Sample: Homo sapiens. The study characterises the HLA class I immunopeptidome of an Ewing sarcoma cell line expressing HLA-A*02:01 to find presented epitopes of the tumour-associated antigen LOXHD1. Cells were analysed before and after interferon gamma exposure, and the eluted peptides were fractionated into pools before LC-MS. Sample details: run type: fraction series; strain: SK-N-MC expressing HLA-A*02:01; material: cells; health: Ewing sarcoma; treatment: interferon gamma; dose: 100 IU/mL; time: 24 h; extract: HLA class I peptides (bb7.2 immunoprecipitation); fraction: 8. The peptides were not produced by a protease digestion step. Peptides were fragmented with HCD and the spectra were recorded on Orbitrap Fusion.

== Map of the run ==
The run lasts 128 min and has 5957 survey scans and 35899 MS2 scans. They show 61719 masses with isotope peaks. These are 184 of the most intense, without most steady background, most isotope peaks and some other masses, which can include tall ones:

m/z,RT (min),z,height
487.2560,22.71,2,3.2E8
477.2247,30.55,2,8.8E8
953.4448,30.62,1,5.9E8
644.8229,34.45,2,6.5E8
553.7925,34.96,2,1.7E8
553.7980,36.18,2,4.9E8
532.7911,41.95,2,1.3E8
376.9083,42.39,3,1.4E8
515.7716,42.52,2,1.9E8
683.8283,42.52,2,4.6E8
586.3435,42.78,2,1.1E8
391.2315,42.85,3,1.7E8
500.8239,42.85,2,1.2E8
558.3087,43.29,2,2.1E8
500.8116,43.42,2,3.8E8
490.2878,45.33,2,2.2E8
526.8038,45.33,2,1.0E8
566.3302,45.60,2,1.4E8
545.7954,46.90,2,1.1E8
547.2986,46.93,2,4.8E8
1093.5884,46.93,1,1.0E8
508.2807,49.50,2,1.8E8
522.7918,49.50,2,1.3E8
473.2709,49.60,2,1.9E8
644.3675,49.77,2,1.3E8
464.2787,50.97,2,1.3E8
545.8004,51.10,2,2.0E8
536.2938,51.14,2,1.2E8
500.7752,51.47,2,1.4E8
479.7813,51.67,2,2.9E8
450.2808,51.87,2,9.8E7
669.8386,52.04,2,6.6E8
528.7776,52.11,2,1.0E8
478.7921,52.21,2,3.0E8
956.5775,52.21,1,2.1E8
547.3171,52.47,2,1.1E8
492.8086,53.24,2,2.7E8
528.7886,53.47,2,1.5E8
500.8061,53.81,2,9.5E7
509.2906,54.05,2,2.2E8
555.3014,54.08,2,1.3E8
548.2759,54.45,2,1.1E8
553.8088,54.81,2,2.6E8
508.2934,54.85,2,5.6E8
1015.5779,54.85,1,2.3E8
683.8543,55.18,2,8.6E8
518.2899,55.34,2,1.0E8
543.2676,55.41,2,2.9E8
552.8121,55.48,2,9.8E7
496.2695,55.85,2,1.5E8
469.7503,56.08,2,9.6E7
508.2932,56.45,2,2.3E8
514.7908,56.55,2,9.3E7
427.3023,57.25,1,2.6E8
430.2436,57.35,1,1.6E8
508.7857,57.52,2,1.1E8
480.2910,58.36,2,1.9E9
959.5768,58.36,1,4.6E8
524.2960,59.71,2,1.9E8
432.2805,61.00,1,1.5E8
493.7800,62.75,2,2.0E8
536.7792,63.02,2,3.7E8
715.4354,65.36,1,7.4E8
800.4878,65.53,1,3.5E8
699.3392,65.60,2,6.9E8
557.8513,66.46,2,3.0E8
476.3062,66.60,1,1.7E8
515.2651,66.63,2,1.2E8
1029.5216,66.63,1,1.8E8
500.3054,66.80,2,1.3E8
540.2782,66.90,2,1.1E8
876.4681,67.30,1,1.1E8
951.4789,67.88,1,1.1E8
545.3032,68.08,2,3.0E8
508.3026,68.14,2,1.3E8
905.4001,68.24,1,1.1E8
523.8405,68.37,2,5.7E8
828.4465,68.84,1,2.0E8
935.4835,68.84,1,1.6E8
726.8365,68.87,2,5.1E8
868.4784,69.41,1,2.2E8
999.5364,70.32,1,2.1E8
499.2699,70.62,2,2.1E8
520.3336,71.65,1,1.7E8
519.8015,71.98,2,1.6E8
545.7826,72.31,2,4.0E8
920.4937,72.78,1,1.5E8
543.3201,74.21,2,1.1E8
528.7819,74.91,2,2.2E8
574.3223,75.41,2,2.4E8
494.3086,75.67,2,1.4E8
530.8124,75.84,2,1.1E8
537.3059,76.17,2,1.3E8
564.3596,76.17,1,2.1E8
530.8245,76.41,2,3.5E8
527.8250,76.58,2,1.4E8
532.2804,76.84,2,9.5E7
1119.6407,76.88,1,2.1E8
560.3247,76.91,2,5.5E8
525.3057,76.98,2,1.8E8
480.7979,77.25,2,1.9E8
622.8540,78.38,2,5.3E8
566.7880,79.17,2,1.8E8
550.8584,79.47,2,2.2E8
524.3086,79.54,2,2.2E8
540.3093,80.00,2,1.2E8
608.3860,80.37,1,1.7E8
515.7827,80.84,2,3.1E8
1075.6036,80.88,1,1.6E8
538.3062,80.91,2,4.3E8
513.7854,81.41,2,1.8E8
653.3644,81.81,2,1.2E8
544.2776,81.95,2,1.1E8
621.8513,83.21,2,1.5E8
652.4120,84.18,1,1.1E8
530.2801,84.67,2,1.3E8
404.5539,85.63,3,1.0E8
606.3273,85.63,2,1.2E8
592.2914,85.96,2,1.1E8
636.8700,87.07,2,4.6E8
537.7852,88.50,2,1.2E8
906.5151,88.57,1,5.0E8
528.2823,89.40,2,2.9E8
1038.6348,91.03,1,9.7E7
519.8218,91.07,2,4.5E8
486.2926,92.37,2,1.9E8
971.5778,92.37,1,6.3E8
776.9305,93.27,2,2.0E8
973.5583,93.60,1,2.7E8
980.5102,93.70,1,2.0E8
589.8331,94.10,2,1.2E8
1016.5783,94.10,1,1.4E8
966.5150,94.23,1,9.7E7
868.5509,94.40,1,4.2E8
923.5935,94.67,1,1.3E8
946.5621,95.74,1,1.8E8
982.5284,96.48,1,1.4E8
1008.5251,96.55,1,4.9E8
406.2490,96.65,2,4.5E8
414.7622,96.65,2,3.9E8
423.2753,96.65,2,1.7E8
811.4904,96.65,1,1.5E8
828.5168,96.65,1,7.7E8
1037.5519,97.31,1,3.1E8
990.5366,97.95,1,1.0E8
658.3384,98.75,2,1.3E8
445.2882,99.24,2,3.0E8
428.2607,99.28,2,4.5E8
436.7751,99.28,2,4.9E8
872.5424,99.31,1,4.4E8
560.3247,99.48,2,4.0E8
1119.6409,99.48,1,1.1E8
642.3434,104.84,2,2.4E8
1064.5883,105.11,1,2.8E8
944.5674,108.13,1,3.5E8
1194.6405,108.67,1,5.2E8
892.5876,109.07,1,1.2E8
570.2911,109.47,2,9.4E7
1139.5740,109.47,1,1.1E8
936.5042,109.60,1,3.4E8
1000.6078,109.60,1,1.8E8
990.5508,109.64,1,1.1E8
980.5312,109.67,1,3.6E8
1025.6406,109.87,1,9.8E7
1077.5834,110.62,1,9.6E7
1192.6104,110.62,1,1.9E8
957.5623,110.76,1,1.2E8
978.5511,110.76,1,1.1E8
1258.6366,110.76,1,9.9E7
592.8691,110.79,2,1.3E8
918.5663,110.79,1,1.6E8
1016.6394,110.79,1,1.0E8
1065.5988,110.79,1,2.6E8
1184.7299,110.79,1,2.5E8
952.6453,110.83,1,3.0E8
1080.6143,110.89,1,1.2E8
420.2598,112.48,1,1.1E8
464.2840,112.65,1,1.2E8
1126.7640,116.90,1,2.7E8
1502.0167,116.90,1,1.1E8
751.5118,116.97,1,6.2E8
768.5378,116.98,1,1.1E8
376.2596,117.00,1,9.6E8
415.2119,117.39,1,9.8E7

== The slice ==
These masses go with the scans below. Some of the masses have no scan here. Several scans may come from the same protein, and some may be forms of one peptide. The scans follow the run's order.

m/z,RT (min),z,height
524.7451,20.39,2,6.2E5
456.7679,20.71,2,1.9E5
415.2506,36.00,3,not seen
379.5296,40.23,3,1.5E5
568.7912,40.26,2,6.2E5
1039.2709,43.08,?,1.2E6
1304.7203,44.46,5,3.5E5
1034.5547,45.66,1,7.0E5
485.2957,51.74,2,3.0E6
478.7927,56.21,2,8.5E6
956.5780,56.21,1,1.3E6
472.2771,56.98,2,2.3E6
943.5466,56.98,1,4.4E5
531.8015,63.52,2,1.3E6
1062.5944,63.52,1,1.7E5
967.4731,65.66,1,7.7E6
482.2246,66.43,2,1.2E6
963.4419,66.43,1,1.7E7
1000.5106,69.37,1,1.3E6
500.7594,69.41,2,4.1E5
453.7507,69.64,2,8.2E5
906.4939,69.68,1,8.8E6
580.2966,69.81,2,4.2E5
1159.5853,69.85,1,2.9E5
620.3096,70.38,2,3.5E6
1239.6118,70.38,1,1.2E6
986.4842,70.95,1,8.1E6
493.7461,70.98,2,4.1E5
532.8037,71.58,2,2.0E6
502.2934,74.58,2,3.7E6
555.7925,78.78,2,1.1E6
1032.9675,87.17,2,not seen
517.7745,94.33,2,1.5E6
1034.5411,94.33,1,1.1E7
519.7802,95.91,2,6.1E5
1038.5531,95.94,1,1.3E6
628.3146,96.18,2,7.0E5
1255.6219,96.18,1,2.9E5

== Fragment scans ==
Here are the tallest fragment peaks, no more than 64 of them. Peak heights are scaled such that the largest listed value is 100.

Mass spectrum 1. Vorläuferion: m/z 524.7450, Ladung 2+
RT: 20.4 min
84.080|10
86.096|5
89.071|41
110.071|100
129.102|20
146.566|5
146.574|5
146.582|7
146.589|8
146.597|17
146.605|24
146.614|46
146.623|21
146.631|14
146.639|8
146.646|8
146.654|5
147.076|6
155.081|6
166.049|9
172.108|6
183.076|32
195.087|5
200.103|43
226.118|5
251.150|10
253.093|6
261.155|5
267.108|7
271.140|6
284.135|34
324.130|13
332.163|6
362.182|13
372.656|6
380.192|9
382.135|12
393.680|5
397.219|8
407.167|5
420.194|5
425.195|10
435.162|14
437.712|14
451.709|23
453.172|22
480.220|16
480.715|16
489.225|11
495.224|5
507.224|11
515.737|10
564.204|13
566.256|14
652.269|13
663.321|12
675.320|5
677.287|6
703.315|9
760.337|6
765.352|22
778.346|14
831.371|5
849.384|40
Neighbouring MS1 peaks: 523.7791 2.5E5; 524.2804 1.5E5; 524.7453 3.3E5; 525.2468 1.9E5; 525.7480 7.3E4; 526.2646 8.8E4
Peptide: AQADHELHGA 99%
Protein: Protein mono-ADP-ribosyltransferase PARP10 (PARP10, Q53GL7)
Annotated peaks:
imm. H: 110.071
b2: 200.103
y8: 849.384
y3: 284.135
b2-NH3: 183.076
b8++: 451.709
b7: 765.352
ADHE internal: 453.172
b9++: 480.220
y9-NH3++: 480.715
y7: 778.346
HEL-H2O internal: 362.182
ADH internal: 324.130
b6: 652.269
y6: 663.321
DHE internal: 382.135
y9++: 489.225
LH internal: 251.150
y8++: 425.195
precursor-H2O++: 515.737
HEL internal: 380.192
y4: 397.219
HE internal: 267.108
y6++: 332.163
b3: 271.140
y7-H2O: 760.337
DH internal: 253.093
y2: 147.076
a2: 172.108
y8-H2O: 831.371
HG internal: 195.087
imm. L/I: 86.096

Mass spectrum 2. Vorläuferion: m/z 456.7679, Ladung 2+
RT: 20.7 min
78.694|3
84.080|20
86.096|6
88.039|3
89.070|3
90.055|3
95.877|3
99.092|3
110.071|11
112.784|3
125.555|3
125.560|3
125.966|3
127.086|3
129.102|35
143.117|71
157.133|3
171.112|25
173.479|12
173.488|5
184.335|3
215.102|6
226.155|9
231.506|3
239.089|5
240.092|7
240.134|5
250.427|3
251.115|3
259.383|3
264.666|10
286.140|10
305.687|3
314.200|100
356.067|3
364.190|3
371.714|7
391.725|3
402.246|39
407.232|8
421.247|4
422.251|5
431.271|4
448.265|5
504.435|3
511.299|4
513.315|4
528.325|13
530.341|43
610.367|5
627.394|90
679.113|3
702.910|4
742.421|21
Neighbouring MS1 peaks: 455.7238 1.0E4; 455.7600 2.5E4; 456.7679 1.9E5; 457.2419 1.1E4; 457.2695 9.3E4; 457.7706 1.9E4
Peptide: unknown

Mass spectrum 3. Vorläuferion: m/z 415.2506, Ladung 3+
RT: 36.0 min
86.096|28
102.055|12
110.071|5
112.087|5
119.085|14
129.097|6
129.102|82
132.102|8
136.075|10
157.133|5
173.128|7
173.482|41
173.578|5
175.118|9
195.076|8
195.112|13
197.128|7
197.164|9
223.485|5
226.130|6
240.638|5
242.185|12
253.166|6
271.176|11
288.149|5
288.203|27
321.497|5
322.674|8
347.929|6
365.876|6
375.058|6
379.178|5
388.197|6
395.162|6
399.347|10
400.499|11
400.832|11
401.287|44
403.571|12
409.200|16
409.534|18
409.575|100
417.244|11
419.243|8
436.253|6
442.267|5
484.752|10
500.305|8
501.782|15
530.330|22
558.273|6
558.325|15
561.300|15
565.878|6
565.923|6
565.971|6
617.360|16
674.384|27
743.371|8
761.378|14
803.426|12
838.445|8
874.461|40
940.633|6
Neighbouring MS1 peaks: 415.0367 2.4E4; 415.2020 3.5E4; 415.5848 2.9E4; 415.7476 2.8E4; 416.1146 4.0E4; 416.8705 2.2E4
Peptide: KLKAEGSEIRL 99%
Protein: Protein disulfide-isomerase (P4HB, P07237)
Annotated peaks:
precursor-NH3+++: 409.575
y3: 401.287
y8: 874.461
imm. L/I: 86.096
y6: 674.384
y2: 288.203
y4: 530.330
y5: 617.360
y9++: 501.782
y10++: 558.325
b2: 242.185
y7: 803.426
imm. E: 102.055
y2-NH3: 271.176
y1: 132.102
LKAE internal: 442.267
imm. R-NH3: 112.087

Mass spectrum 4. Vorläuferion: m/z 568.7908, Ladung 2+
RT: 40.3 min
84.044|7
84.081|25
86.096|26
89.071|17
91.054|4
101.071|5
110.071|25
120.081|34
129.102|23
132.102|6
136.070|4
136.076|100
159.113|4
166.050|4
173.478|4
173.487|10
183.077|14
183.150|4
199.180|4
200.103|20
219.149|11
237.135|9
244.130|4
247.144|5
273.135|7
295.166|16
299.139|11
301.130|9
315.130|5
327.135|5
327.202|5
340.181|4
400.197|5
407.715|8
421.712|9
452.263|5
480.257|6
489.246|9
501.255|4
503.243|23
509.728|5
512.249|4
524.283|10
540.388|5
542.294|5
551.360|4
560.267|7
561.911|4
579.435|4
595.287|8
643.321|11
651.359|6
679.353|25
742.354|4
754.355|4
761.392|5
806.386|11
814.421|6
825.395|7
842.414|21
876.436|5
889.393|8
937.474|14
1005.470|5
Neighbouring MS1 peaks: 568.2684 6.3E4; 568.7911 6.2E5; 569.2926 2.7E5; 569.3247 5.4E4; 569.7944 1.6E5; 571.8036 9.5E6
Peptide: AQDKVHYYI 99%
Protein: G/T mismatch-specific thymine DNA glycosylase (TDG, Q13569)
Annotated peaks:
imm. Y: 136.076
imm. L/I: 86.096
b6: 679.353
imm. K-NH3: 84.081
imm. H: 110.071
b8++: 503.243
b7: 842.414
b2: 200.103
y2: 295.166
b2-NH3: 183.077
y7: 937.474
YY-CO internal: 299.139
b5-H2O: 524.283
VH internal: 237.135
b7++: 421.712
HY internal: 301.130
y4: 595.287
imm. Q-NH3: 84.044
b7-NH3: 825.395
HY-CO internal: 273.135
a6: 651.359
DKVH internal: 480.257
a7: 814.421
y1: 132.102
b5: 542.294
YY internal: 327.135
b3: 315.130
imm. Q: 101.071
VHY internal: 400.197
b6++: 340.181
DK internal: 244.130

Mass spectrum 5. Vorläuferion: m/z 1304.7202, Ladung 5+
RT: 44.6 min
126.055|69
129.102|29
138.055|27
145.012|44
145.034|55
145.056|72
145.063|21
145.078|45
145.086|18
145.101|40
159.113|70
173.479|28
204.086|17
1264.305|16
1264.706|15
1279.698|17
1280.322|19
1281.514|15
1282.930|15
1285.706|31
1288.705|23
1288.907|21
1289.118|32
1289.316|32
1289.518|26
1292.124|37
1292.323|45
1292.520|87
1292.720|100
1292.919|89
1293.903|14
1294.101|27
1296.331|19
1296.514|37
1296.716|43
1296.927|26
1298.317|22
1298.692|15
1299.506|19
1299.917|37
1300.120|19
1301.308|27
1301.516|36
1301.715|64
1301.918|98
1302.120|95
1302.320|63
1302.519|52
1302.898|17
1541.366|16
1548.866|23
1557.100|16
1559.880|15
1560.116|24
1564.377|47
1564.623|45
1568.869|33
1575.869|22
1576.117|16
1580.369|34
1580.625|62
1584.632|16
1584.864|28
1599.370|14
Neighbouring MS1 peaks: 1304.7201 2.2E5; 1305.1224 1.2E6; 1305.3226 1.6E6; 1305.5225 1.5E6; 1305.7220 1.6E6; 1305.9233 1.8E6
Peptide: unidentified

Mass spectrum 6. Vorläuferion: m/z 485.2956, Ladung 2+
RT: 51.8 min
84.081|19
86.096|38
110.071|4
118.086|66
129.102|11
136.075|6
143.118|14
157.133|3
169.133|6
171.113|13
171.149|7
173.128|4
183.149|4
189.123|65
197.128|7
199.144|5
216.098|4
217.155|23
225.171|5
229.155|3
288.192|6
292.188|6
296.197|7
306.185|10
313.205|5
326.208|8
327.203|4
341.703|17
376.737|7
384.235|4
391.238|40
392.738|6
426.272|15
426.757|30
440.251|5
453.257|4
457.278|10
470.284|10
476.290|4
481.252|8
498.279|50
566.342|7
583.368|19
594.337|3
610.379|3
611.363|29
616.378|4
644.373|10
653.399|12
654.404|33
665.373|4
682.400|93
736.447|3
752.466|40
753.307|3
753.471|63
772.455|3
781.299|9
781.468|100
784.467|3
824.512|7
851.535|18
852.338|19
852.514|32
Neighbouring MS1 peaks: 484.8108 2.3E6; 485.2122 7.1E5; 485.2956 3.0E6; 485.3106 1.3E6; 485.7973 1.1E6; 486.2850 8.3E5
Peptide: RINNIAVAV 99%
Protein: Integral membrane protein GPR180 (GPR180, Q86V85)
Annotated peaks:
b7: 781.468
b6: 682.400
y1: 118.086
y2: 189.123
a7: 753.471
b4: 498.279
b7++: 391.238
imm. L/I: 86.096
a6: 654.404
b8++: 426.757
b5: 611.363
a5: 583.368
b6++: 341.703
y2-H2O: 171.113
a4: 470.284
b5++: 306.185
b4-NH3: 481.252
y3: 288.192
b3: 384.235
precursor-H2O++: 476.290
b6-NH3: 665.373
b5-NH3: 594.337

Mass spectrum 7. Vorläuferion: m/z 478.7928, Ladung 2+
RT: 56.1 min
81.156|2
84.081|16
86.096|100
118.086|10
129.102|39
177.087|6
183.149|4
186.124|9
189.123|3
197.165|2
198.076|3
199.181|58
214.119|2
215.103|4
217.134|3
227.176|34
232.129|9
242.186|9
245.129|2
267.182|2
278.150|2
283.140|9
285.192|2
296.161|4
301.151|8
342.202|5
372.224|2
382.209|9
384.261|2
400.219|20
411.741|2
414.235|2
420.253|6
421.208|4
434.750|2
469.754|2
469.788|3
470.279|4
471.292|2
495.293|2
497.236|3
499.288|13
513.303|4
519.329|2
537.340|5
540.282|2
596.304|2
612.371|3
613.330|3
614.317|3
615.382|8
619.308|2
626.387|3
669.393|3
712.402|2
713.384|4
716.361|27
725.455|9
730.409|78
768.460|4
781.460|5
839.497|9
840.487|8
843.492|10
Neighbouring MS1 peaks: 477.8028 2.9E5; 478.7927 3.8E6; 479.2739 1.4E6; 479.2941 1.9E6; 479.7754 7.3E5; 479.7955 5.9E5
Peptide: LLDGKVVNV 99%
Protein: Alpha-aminoadipic semialdehyde synthase, mitochondrial (AASS, Q9UDR5)
Annotated peaks:
imm. L/I: 86.096
y7: 730.409
a2: 199.181
b2: 227.176
DGKV internal: 400.219
imm. K-NH3: 84.081
y1: 118.086
y8: 843.492
b7: 725.455
b8: 839.497
y2: 232.129
GK internal: 186.124
y6: 615.382
DGK internal: 301.151
b8++: 420.253
b3: 342.202
precursor-NH3++: 470.279
y2-NH3: 215.103
y7-NH3: 713.384
b6: 626.387
precursor-H2O++: 469.788
y2-H2O: 214.119
GKVV internal: 384.261
y7-H2O: 712.402
GKV internal: 285.192
b8-NH3++: 411.741
LDGK internal: 414.235
Apparently also in the isolation window: KIPPTPFSA [z=2] - y2 177.087, b2 242.186, y4 421.208, b5 537.340, y6 619.308, y7 716.361, b7 781.460

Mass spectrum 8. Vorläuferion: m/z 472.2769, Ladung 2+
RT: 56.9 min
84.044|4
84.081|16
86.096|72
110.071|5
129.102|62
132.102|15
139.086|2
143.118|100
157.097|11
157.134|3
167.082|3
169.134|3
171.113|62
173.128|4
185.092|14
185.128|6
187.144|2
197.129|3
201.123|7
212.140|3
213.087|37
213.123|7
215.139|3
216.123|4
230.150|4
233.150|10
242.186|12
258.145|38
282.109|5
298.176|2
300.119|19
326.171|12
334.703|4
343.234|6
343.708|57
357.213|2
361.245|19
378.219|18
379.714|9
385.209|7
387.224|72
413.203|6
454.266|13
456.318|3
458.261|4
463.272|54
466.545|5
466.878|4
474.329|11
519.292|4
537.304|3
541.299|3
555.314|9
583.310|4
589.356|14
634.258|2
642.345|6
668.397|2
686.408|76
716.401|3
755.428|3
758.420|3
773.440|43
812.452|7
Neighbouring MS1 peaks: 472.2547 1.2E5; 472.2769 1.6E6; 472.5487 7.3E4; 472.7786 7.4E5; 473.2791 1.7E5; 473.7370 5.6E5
Peptide: GLSPDIKTL 99%
Protein: Serine/threonine-protein phosphatase 6 catalytic subunit (PPP6C, O00743)
Annotated peaks:
a2: 143.118
y6: 686.408
y7++: 387.224
imm. L/I: 86.096
b2: 171.113
y6++: 343.708
precursor-H2O++: 463.272
y7: 773.440
b3: 258.145
PD internal: 213.087
y3: 361.245
SPD internal: 300.119
y7-H2O++: 378.219
imm. K-NH3: 84.081
y1: 132.102
SP internal: 185.092
y5: 589.356
PDIK internal: 454.266
IK internal: 242.186
PDI internal: 326.171
SP-CO internal: 157.097
y4: 474.329
y2: 233.150
a6: 555.314
b8: 812.452
LS internal: 201.123
y3-H2O: 343.234
LSPD internal: 413.203
SPD-H2O internal: 282.109
DIKT internal: 458.261
a3: 230.150
y6-H2O++: 334.703
b6: 583.310
LS-CO internal: 173.128
SP-H2O internal: 167.082
y7-H2O: 755.428
y4-H2O: 456.318
y2-H2O: 215.139
y6-H2O: 668.397
DIK internal: 357.213
LSP internal: 298.176

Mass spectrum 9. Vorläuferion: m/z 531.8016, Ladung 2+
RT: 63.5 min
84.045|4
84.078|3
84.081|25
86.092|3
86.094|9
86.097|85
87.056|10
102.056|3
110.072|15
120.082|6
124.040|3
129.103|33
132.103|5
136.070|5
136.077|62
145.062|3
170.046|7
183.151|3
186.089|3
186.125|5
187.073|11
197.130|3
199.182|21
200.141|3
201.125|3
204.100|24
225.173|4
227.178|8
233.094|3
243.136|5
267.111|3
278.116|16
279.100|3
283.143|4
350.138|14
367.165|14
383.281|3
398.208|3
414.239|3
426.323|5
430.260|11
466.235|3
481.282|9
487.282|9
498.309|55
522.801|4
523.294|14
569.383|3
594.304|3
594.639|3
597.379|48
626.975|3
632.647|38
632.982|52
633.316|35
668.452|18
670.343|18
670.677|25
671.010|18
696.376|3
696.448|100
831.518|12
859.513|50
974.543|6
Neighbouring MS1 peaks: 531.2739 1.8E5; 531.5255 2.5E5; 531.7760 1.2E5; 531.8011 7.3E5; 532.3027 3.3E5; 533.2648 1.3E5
Peptide: RIIDVVYNA 99%
Protein: Small ribosomal subunit protein eS8 (RPS8, P62241)
Annotated peaks:
b6: 696.448
imm. L/I: 86.097
imm. Y: 136.077
b4: 498.309
b7: 859.513
b5: 597.379
y2: 204.100
II-CO internal: 199.182
a6: 668.452
YN internal: 278.116
precursor-NH3++: 523.294
y3-NH3: 350.138
y3: 367.165
a7: 831.518
b7++: 430.260
y2-NH3: 187.073
imm. N: 87.056
b8++: 487.282
b4-NH3: 481.282
II internal: 227.178
precursor-H2O++: 522.801
y4: 466.235
b3: 383.281
a5: 569.383
y2-H2O: 186.089

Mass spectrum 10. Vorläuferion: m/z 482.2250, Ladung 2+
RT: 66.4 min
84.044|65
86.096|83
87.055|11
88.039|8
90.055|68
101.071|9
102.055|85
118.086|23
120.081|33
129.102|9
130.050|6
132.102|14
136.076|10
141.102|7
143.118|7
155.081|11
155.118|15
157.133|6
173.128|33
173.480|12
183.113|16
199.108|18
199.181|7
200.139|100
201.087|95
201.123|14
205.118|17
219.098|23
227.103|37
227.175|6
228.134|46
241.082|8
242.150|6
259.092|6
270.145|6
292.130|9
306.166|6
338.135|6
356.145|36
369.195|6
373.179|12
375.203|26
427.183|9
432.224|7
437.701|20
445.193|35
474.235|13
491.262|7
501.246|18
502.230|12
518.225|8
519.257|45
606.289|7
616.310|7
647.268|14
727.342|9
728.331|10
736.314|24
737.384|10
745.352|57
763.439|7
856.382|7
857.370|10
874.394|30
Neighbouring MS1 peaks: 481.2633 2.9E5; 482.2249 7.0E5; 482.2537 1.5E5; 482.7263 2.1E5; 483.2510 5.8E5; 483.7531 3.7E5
Peptide: NLFGSPEEA 99%
Protein: Jupiter microtubule associated homolog 2 (JPT2, Q9H910)
Annotated peaks:
a2: 200.139
y2-H2O: 201.087
imm. E: 102.055
imm. L/I: 86.096
y1: 90.055
imm. E-H2O: 84.044
b7: 745.352
b2: 228.134
b5: 519.257
PE internal: 227.103
PEE internal: 356.145
y4: 445.193
imm. F: 120.081
b8: 874.394
b3: 375.203
y7: 736.314
y2: 219.098
PE-CO internal: 199.108
b5-H2O: 501.246
b5-NH3: 502.230
a1: 87.055
b8-NH3: 857.370
b7-NH3: 728.331
FGS internal: 292.130
y4-H2O: 427.183
b7-H2O: 727.342
EE-H2O internal: 241.082
b6: 616.310
a5: 491.262
b8-H2O: 856.382
b4: 432.224
PEE-H2O internal: 338.135
EE internal: 259.092

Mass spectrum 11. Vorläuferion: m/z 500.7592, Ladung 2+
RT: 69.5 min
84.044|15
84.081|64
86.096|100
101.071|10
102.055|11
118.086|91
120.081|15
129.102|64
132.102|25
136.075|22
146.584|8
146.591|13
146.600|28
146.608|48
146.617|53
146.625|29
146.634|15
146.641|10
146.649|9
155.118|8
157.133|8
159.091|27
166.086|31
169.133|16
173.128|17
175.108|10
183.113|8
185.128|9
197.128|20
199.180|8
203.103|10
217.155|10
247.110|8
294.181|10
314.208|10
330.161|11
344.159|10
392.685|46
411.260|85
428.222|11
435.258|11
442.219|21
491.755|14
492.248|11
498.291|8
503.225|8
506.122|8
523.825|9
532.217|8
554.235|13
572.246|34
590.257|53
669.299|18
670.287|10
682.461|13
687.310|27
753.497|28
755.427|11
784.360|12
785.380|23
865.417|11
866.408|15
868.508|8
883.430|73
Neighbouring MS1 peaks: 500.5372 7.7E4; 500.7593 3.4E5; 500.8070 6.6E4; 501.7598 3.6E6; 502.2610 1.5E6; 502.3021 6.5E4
Peptide: TTWNSPPVV 99%
Protein: Zinc finger protein 629 (ZNF629, Q9UEG4)
Annotated peaks:
y1: 118.086
y4: 411.260
b8: 883.430
b5: 590.257
b5-H2O: 572.246
imm. W: 159.091
b6: 687.310
b6-H2O: 669.299
b8-NH3: 866.408
precursor-H2O++: 491.755
b7: 784.360
b8-H2O: 865.417
precursor-NH3++: 492.248
b2: 203.103
b6-NH3: 670.287
y2: 217.155
PPV internal: 294.181
a2: 175.108
y3: 314.208
y5: 498.291
b4: 503.225

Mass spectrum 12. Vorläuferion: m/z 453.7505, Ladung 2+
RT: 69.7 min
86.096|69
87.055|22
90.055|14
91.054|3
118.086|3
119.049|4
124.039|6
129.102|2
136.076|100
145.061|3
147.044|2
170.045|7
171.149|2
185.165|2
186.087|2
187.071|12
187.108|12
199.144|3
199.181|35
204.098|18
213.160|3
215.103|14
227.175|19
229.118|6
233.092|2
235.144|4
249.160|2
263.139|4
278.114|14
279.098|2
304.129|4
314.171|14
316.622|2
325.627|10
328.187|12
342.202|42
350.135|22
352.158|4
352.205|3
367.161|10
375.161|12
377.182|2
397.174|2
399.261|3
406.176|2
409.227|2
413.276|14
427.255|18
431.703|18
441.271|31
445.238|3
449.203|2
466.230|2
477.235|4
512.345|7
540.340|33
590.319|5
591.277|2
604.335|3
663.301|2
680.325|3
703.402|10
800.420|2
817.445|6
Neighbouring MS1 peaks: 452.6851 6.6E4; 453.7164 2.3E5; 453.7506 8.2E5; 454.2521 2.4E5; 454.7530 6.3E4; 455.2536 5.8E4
Relative to scan 9, this peptide measures about 156.10 Da lighter. The peaks in common include that scan's y2, y3 and y4. Moved by the same mass: scan 9's b3 to 227.175 (b2 here), b4 to 342.202 (b3 here), b5 to 441.271 (b4 here), b6 to 540.340 (b5 here), b7 to 703.402 (b6 here).
Peptide: IIDVVYNA 99%
Protein: Small ribosomal subunit protein eS8 (RPS8, P62241)
Annotated peaks:
imm. Y: 136.076
imm. L/I: 86.096
b3: 342.202
a2: 199.181
b5: 540.340
b4: 441.271
imm. N: 87.055
y3-NH3: 350.135
b2: 227.175
IDVV internal: 427.255
y2: 204.098
YN internal: 278.114
DV internal: 215.103
DVV internal: 314.171
y1: 90.055
a4: 413.276
y2-NH3: 187.071
DV-CO internal: 187.108
IDV internal: 328.187
b6: 703.402
y3: 367.161
a5: 512.345
ID internal: 229.118
b7: 817.445
DVVY internal: 477.235
VY internal: 263.139
VY-CO internal: 235.144
y6: 680.325
precursor-NH3++: 445.238
VV internal: 199.144
VYN internal: 377.182
y6-NH3: 663.301
VV-CO internal: 171.149
b7-NH3: 800.420
y2-H2O: 186.087
y4: 466.230
y4-NH3: 449.203

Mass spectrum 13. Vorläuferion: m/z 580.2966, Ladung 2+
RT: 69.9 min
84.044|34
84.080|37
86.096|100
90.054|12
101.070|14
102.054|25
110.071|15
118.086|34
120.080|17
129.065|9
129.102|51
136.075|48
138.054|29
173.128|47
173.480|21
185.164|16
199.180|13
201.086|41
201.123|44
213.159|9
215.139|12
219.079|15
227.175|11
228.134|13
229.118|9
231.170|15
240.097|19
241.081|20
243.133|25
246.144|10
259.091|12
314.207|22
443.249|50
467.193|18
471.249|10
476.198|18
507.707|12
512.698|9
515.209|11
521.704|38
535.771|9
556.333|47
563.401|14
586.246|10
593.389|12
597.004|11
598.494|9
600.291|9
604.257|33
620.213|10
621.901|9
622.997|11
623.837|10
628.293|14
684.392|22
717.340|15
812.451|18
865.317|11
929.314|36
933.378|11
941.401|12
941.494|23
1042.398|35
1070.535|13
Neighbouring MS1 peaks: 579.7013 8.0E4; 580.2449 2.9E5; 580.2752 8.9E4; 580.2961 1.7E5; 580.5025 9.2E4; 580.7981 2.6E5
Peptide: SLLEIQQEEA 99%
Protein: GRB10-interacting GYF protein 2 (GIGYF2, Q6Y7W6)
Annotated peaks:
imm. L/I: 86.096
b4: 443.249
a2: 173.128
b5: 556.333
b2: 201.123
y2-H2O: 201.086
imm. E-H2O: 84.044
y5: 604.257
imm. E: 102.054
b8: 941.494
b6: 684.392
b3: 314.207
b7: 812.451
y4: 476.198
y6: 717.340
imm. Q: 101.070
b9: 1070.535
y1: 90.054
QQEE internal: 515.209
y5-H2O: 586.246

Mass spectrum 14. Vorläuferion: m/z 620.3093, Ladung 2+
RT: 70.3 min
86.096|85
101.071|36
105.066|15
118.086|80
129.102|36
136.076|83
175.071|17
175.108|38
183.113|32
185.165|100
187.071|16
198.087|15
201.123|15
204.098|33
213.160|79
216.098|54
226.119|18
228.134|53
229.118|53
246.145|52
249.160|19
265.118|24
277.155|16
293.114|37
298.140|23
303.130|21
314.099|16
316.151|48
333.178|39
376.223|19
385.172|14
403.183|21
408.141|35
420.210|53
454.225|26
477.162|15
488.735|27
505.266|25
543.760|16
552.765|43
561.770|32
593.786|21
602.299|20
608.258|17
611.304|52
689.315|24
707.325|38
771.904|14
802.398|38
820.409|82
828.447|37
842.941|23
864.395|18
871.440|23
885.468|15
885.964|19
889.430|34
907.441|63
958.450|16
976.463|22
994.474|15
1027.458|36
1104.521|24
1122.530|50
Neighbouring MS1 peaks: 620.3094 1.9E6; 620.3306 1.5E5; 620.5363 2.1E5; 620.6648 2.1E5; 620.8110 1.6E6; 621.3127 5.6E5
Peptide: VLYEDSLSSQV 99%
Protein: Integral membrane protein 2C (ITM2C, Q9NQX7)
Annotated peaks:
a2: 185.165
imm. L/I: 86.096
imm. Y: 136.076
b7: 820.409
y1: 118.086
b2: 213.160
b8: 907.441
SQ internal: 216.098
y2-H2O: 228.134
y2-NH3: 229.118
y4: 420.210
y2: 246.145
precursor-H2O++: 611.304
b10: 1122.530
y3-NH3: 316.151
y3: 333.178
b7-H2O: 802.398
b6: 707.325
YE internal: 293.114
y9: 1027.458
imm. Q: 101.071
YED internal: 408.141
b8-H2O: 889.430
SL-H2O internal: 183.113
b4: 505.266
b10-H2O: 1104.521
b6-H2O: 689.315
YE-CO internal: 265.118
b9-H2O: 976.463
y4-NH3: 403.183
SSQ internal: 303.130
b3: 376.223
LY-CO internal: 249.160
y8: 864.395
SS internal: 175.071
LY internal: 277.155
SQ-H2O internal: 198.087
SL internal: 201.123
b9: 994.474

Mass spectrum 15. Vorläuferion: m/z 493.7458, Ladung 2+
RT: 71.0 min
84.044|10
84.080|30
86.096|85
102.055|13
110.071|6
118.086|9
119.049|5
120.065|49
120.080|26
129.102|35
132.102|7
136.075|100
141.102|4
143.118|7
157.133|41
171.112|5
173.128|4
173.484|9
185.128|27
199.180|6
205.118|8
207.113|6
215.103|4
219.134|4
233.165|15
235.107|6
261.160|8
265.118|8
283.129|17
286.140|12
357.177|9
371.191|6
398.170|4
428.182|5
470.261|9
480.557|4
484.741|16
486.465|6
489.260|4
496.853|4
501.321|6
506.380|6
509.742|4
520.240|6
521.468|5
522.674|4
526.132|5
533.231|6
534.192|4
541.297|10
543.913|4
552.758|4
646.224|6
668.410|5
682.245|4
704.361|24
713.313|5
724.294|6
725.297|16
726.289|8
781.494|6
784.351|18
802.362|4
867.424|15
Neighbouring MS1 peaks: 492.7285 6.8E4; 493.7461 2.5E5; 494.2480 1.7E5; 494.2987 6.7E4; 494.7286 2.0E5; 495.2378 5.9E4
Peptide: ALADVAYYT 99%
Protein: Unconventional myosin-IXb (MYO9B, Q13459)
Annotated peaks:
imm. Y: 136.075
imm. L/I: 86.096
y1: 120.065
a2: 157.133
b2: 185.128
b7: 704.361
y7-H2O: 784.351
y2: 283.129
precursor-H2O++: 484.741
b8: 867.424
y1-H2O: 102.055
ADV internal: 286.140
b6: 541.297
b5: 470.261
ADVA internal: 357.177
y2-H2O: 265.118
VA-CO internal: 143.118
AY-CO internal: 207.113
AY internal: 235.107
b4: 371.191
y6-H2O: 713.313
VA internal: 171.112
y3-H2O: 428.182
y7: 802.362
DV internal: 215.103
AYY internal: 398.170

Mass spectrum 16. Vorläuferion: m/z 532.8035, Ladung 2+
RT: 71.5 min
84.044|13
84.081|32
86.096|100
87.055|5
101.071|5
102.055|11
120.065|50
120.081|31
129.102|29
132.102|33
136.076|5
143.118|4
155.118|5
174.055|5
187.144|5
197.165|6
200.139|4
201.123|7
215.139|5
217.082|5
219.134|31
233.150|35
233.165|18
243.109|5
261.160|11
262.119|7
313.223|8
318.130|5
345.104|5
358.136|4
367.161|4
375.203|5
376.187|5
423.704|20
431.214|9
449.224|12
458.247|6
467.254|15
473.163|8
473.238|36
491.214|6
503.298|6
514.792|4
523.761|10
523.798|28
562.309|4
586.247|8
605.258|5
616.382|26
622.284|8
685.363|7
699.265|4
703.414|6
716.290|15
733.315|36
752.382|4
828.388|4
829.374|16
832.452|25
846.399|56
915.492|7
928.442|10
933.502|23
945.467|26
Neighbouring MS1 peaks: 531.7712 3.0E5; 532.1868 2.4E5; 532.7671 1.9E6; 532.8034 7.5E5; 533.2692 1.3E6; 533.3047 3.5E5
Peptide: KAFGVLSETL 90%
Protein: Protein timeless homolog (TIMELESS, Q9UNS1)
Annotated peaks:
imm. L/I: 86.096
y2: 233.150
y1: 132.102
imm. K-NH3: 84.081
imm. F: 120.081
precursor-H2O++: 523.798
b6: 616.382
b8: 832.452
b9: 933.502
b9++: 467.254
imm. E-H2O: 84.044
y4: 449.224
imm. E: 102.055
y4-H2O: 431.214
b9-H2O: 915.492
b5: 503.298
b7: 703.414
b9-H2O++: 458.247
y2-H2O: 215.139
AFGV internal: 375.203
SET internal: 318.130
b2: 200.139
y5: 562.309

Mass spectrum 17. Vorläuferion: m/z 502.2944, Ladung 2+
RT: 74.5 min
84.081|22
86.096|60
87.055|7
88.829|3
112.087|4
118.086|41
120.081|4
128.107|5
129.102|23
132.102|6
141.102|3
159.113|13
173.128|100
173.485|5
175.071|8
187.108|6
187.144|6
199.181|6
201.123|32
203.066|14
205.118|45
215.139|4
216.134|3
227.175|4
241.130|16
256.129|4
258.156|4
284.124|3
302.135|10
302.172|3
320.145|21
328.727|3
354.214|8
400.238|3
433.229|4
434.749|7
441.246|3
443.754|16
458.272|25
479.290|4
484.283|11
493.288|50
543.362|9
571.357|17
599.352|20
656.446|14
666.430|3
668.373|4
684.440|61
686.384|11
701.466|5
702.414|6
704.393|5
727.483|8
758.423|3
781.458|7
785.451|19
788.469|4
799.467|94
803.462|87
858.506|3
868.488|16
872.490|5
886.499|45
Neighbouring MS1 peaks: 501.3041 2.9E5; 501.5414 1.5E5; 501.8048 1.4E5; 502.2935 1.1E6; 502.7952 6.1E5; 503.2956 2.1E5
Peptide: SLTRLLDSV 99%
Protein: Gem-associated protein 4 (GEMIN4, P57678)
Annotated peaks:
a2: 173.128
b7: 799.467
y7: 803.462
b6: 684.440
imm. L/I: 86.096
precursor-H2O++: 493.288
y2: 205.118
b8: 886.499
y1: 118.086
b2: 201.123
b4: 458.272
y3: 320.145
y7-H2O: 785.451
b5: 571.357
b8-H2O: 868.488
b8++: 443.754
a6: 656.446
DS internal: 203.066
y3-H2O: 302.135
a5: 543.362
DS-CO internal: 175.071
b7-H2O: 781.458
b8-H2O++: 434.749
y6: 702.414
LT-CO internal: 187.144
y2-H2O: 187.108
LL-CO internal: 199.181
LL internal: 227.175
LT internal: 215.139
TR internal: 258.156
imm. R-NH3: 112.087
y4: 433.229
a8: 858.506
b6-H2O: 666.430
b4-NH3: 441.246
b3: 302.172
b7++: 400.238

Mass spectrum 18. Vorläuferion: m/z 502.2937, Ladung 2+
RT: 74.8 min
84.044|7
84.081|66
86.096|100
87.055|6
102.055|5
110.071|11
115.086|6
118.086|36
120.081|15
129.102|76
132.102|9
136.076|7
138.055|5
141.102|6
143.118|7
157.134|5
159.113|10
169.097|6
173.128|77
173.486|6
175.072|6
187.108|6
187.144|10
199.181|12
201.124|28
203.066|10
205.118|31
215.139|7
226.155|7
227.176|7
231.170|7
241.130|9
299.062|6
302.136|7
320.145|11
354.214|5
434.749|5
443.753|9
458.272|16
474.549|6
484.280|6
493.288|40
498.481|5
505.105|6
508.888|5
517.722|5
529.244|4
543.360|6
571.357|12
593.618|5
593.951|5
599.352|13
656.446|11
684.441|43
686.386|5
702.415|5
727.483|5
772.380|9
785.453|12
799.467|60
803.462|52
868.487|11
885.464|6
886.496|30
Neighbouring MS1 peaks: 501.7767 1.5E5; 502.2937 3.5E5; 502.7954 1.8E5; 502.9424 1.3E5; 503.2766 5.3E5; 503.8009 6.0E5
Same precursor as scan 17 and at about the same time. Shared peaks include scan 17's b7, b8, b8++, y1, y2, y3, y6 and y7.
Peptide: SLTRLLDSV 99%
Protein: Gem-associated protein 4 (GEMIN4, P57678)
Annotated peaks:
imm. L/I: 86.096
a2: 173.128
b7: 799.467
y7: 803.462
b6: 684.441
precursor-H2O++: 493.288
y1: 118.086
y2: 205.118
b8: 886.496
b2: 201.124
b4: 458.272
y7-H2O: 785.453
LL-CO internal: 199.181
b5: 571.357
b8-H2O: 868.487
a6: 656.446
y3: 320.145
LT-CO internal: 187.144
DS internal: 203.066
b8++: 443.753
y3-H2O: 302.136
LL internal: 227.176
LT internal: 215.139
y2-H2O: 187.108
DS-CO internal: 175.072
a5: 543.360
b8-H2O++: 434.749
y6: 702.415

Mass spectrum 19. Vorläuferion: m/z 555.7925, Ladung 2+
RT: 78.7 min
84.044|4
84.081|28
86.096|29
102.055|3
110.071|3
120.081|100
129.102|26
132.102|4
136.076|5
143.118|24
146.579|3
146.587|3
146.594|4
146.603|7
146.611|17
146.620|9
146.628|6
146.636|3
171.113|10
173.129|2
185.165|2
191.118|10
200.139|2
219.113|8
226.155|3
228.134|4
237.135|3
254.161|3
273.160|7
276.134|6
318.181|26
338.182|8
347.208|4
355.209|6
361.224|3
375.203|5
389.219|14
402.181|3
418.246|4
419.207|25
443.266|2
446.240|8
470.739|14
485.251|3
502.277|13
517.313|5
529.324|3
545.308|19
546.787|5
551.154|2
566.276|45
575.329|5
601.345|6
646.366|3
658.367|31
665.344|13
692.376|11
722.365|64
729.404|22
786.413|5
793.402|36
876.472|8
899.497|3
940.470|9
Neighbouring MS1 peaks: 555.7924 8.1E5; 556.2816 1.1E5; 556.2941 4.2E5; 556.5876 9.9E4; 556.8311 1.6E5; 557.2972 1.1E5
Peptide: GLFAGVFPRM(+15.99) 99%
Protein: Mitochondrial S-adenosylmethionine carrier protein (SLC25A26, Q70HW3)
Annotated peaks:
imm. F: 120.081
y6: 722.365
y4: 566.276
y7: 793.402
y6-CH4SO: 658.367
imm. L/I: 86.096
b3: 318.181
y3: 419.207
a2: 143.118
y7-CH4SO: 729.404
b6: 545.308
b4: 389.219
y8++: 470.739
y5: 665.344
y4-CH4SO: 502.277
b7: 692.376
b2: 171.113
FA-CO internal: 191.118
y8: 940.470
y8-CH4SO: 876.472
FA internal: 219.113
b5: 446.240
y3-CH4SO: 355.209
FAG internal: 276.134
y5-CH4SO: 601.345
precursor-H2O++: 546.787
FAGV internal: 375.203
a6: 517.313
a5: 418.246
AGV internal: 228.134
y1-CH4SO: 102.055
y3-NH3: 402.181
a4: 361.224
PR internal: 254.161

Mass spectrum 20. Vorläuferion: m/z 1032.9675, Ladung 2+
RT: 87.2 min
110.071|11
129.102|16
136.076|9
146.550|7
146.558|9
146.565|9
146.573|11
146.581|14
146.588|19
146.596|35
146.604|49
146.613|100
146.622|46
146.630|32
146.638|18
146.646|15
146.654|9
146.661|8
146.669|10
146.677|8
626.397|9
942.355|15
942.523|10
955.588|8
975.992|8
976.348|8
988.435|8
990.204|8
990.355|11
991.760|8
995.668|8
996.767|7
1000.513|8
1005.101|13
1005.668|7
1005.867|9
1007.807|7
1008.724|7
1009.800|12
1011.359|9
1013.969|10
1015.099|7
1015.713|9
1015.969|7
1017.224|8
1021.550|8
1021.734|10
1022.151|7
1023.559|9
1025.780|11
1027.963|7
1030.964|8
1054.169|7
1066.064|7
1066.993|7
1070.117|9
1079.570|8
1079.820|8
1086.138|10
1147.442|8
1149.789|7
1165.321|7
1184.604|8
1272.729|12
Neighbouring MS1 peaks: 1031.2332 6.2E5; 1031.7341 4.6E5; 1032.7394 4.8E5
Peptide: unknown

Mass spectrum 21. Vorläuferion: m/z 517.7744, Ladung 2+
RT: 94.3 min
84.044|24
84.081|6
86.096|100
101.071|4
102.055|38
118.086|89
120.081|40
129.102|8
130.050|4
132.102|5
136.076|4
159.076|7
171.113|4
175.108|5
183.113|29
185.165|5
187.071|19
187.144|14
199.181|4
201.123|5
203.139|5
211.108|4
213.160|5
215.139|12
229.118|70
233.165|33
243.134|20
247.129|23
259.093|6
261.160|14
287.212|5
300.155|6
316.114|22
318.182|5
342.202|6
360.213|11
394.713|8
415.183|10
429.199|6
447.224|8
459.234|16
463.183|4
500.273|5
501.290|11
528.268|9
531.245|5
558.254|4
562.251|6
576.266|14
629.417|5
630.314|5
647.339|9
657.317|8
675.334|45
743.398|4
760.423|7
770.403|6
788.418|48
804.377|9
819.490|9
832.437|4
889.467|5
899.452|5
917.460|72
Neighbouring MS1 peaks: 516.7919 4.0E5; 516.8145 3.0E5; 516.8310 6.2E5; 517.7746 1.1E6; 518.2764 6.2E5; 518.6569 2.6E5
Peptide: FIGEEVLEV 99%
Protein: Cyclic AMP-dependent transcription factor ATF-6 beta (ATF6B, Q99941)
Annotated peaks:
imm. L/I: 86.096
y1: 118.086
b8: 917.460
y2-H2O: 229.118
b7: 788.418
b6: 675.334
imm. F: 120.081
imm. E: 102.055
a2: 233.165
imm. E-H2O: 84.044
y2: 247.129
GEE internal: 316.114
LE internal: 243.134
GE internal: 187.071
b5: 576.266
b2: 261.160
LE-CO internal: 215.139
y3: 360.213
GEEV internal: 415.183
a6: 647.339
b4: 447.224
a7: 760.423
GE-CO internal: 159.076
IGEE internal: 429.199
IGE internal: 300.155
y3-H2O: 342.202
EE internal: 259.093
b7-H2O: 770.403
b8-H2O: 899.452
a8: 889.467
VL internal: 213.160
b3: 318.182
VL-CO internal: 185.165
b5-H2O: 558.254
IG internal: 171.113

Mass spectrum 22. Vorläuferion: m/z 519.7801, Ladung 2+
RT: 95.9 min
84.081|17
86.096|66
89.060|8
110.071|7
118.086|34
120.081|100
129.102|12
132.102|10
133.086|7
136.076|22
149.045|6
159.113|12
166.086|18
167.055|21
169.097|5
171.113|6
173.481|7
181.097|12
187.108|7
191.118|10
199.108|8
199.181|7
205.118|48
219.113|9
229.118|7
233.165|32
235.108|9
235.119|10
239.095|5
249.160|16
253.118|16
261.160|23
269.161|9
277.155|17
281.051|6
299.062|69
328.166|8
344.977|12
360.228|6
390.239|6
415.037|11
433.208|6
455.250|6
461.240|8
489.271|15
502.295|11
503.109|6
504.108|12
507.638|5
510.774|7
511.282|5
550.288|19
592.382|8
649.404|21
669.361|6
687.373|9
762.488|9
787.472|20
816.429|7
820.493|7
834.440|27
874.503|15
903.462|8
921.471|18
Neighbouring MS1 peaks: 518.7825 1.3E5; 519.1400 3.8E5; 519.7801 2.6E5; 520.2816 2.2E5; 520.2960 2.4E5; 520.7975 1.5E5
Peptide: FIVEPTFSV 99%
Protein: Dual specificity calcium/calmodulin-dependent 3',5'-cyclic nucleotide phosphodiesterase 1B (PDE1B, Q01064)
Annotated peaks:
imm. F: 120.081
imm. L/I: 86.096
y2: 205.118
y1: 118.086
a2: 233.165
b7: 834.440
b2: 261.160
y5: 550.288
b8: 921.471
b4: 489.271
PT-H2O internal: 181.097
b6: 687.373
FS internal: 235.108
b8-H2O: 903.462
PT internal: 199.108
VE internal: 229.118
precursor-H2O++: 510.774
y2-H2O: 187.108
b7-H2O: 816.429
PT-CO internal: 171.113
PTFS internal: 433.208
b3: 360.228
b6-H2O: 669.361

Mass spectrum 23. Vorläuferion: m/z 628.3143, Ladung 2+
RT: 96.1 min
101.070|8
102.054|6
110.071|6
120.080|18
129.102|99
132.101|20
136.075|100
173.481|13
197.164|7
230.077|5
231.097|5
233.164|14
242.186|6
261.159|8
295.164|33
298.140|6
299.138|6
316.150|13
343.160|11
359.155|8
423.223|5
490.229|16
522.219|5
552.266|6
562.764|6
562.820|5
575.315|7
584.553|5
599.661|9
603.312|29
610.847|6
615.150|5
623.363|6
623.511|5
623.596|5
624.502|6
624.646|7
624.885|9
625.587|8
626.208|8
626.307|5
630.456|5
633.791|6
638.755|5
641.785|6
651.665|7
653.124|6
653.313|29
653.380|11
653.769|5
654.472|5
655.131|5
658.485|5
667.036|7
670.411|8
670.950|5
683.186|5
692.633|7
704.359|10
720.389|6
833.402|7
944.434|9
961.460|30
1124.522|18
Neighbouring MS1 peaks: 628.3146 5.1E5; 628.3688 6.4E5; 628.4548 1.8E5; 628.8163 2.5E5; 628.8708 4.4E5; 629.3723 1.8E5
Peptide: FLNDITEQYL 99%
Protein: UPF0462 protein C4orf33 (C4orf33, Q8N1A6)
Annotated peaks:
imm. Y: 136.075
y2: 295.164
b8: 961.460
b5: 603.312
y5: 653.313
y1: 132.101
imm. F: 120.080
b9: 1124.522
b4: 490.229
a2: 233.164
LND internal: 343.160
b6: 704.359
b8-NH3: 944.434
b2: 261.159
imm. Q: 101.070
TEQ internal: 359.155
b7: 833.402
a5: 575.315
y4: 552.266
imm. E: 102.054
ND internal: 230.077
y3: 423.223
TEQY internal: 522.219
TE internal: 231.097

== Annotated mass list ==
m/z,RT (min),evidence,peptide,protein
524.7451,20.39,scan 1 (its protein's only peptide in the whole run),AQADHELHGA,PARP10 (rests on one peptide)
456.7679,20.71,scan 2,unassigned,-
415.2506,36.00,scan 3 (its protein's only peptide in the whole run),KLKAEGSEIRL,P4HB (rests on one peptide)
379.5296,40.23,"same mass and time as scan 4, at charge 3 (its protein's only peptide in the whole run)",AQDKVHYYI,TDG (rests on one peptide)
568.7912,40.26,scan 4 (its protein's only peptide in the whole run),AQDKVHYYI,TDG (rests on one peptide)
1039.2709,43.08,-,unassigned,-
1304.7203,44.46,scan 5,unassigned,-
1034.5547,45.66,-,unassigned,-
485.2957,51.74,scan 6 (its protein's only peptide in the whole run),RINNIAVAV,GPR180 (rests on one peptide)
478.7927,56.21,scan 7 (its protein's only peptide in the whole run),LLDGKVVNV,AASS (rests on one peptide)
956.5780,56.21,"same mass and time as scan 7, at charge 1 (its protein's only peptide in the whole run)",LLDGKVVNV,AASS (rests on one peptide)
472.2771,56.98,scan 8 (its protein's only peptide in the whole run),GLSPDIKTL,PPP6C (rests on one peptide)
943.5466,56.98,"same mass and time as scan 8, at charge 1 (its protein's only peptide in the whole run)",GLSPDIKTL,PPP6C (rests on one peptide)
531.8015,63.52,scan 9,RIIDVVYNA,RPS8
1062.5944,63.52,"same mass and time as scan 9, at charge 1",RIIDVVYNA,RPS8
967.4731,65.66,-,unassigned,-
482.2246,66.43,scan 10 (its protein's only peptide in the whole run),NLFGSPEEA,JPT2 (rests on one peptide)
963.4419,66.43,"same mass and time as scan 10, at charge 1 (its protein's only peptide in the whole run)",NLFGSPEEA,JPT2 (rests on one peptide)
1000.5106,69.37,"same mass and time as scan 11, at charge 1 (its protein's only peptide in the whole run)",TTWNSPPVV,ZNF629 (rests on one peptide)
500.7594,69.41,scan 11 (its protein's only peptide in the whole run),TTWNSPPVV,ZNF629 (rests on one peptide)
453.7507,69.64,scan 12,IIDVVYNA,RPS8
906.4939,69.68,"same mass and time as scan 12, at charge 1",IIDVVYNA,RPS8
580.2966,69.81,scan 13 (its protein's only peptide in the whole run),SLLEIQQEEA,GIGYF2 (rests on one peptide)
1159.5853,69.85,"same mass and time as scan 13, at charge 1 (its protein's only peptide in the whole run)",SLLEIQQEEA,GIGYF2 (rests on one peptide)
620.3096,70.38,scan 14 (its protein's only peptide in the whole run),VLYEDSLSSQV,ITM2C (rests on one peptide)
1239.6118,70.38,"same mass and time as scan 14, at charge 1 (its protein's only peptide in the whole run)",VLYEDSLSSQV,ITM2C (rests on one peptide)
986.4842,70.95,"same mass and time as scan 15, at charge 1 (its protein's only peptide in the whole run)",ALADVAYYT,MYO9B (rests on one peptide)
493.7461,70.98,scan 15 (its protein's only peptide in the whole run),ALADVAYYT,MYO9B (rests on one peptide)
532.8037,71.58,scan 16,KAFGVLSETL,TIMELESS
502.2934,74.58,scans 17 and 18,SLTRLLDSV,GEMIN4
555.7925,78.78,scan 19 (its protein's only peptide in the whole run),GLFAGVFPRM(+15.99),SLC25A26 (rests on one peptide)
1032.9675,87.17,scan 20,unassigned,-
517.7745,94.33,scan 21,FIGEEVLEV,ATF6B
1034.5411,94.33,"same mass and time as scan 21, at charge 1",FIGEEVLEV,ATF6B
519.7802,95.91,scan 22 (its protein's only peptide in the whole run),FIVEPTFSV,PDE1B (rests on one peptide)
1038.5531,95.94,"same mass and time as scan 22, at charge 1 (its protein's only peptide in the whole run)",FIVEPTFSV,PDE1B (rests on one peptide)
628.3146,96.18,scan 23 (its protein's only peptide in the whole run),FLNDITEQYL,C4orf33 (rests on one peptide)
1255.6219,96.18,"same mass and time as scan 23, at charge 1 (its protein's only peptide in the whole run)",FLNDITEQYL,C4orf33 (rests on one peptide)

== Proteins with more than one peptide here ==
- Scans 9 and 12: 2 peptides of Small ribosomal subunit protein eS8 (RPS8, P62241). These scans cover residues 77-85 of its 208 residues.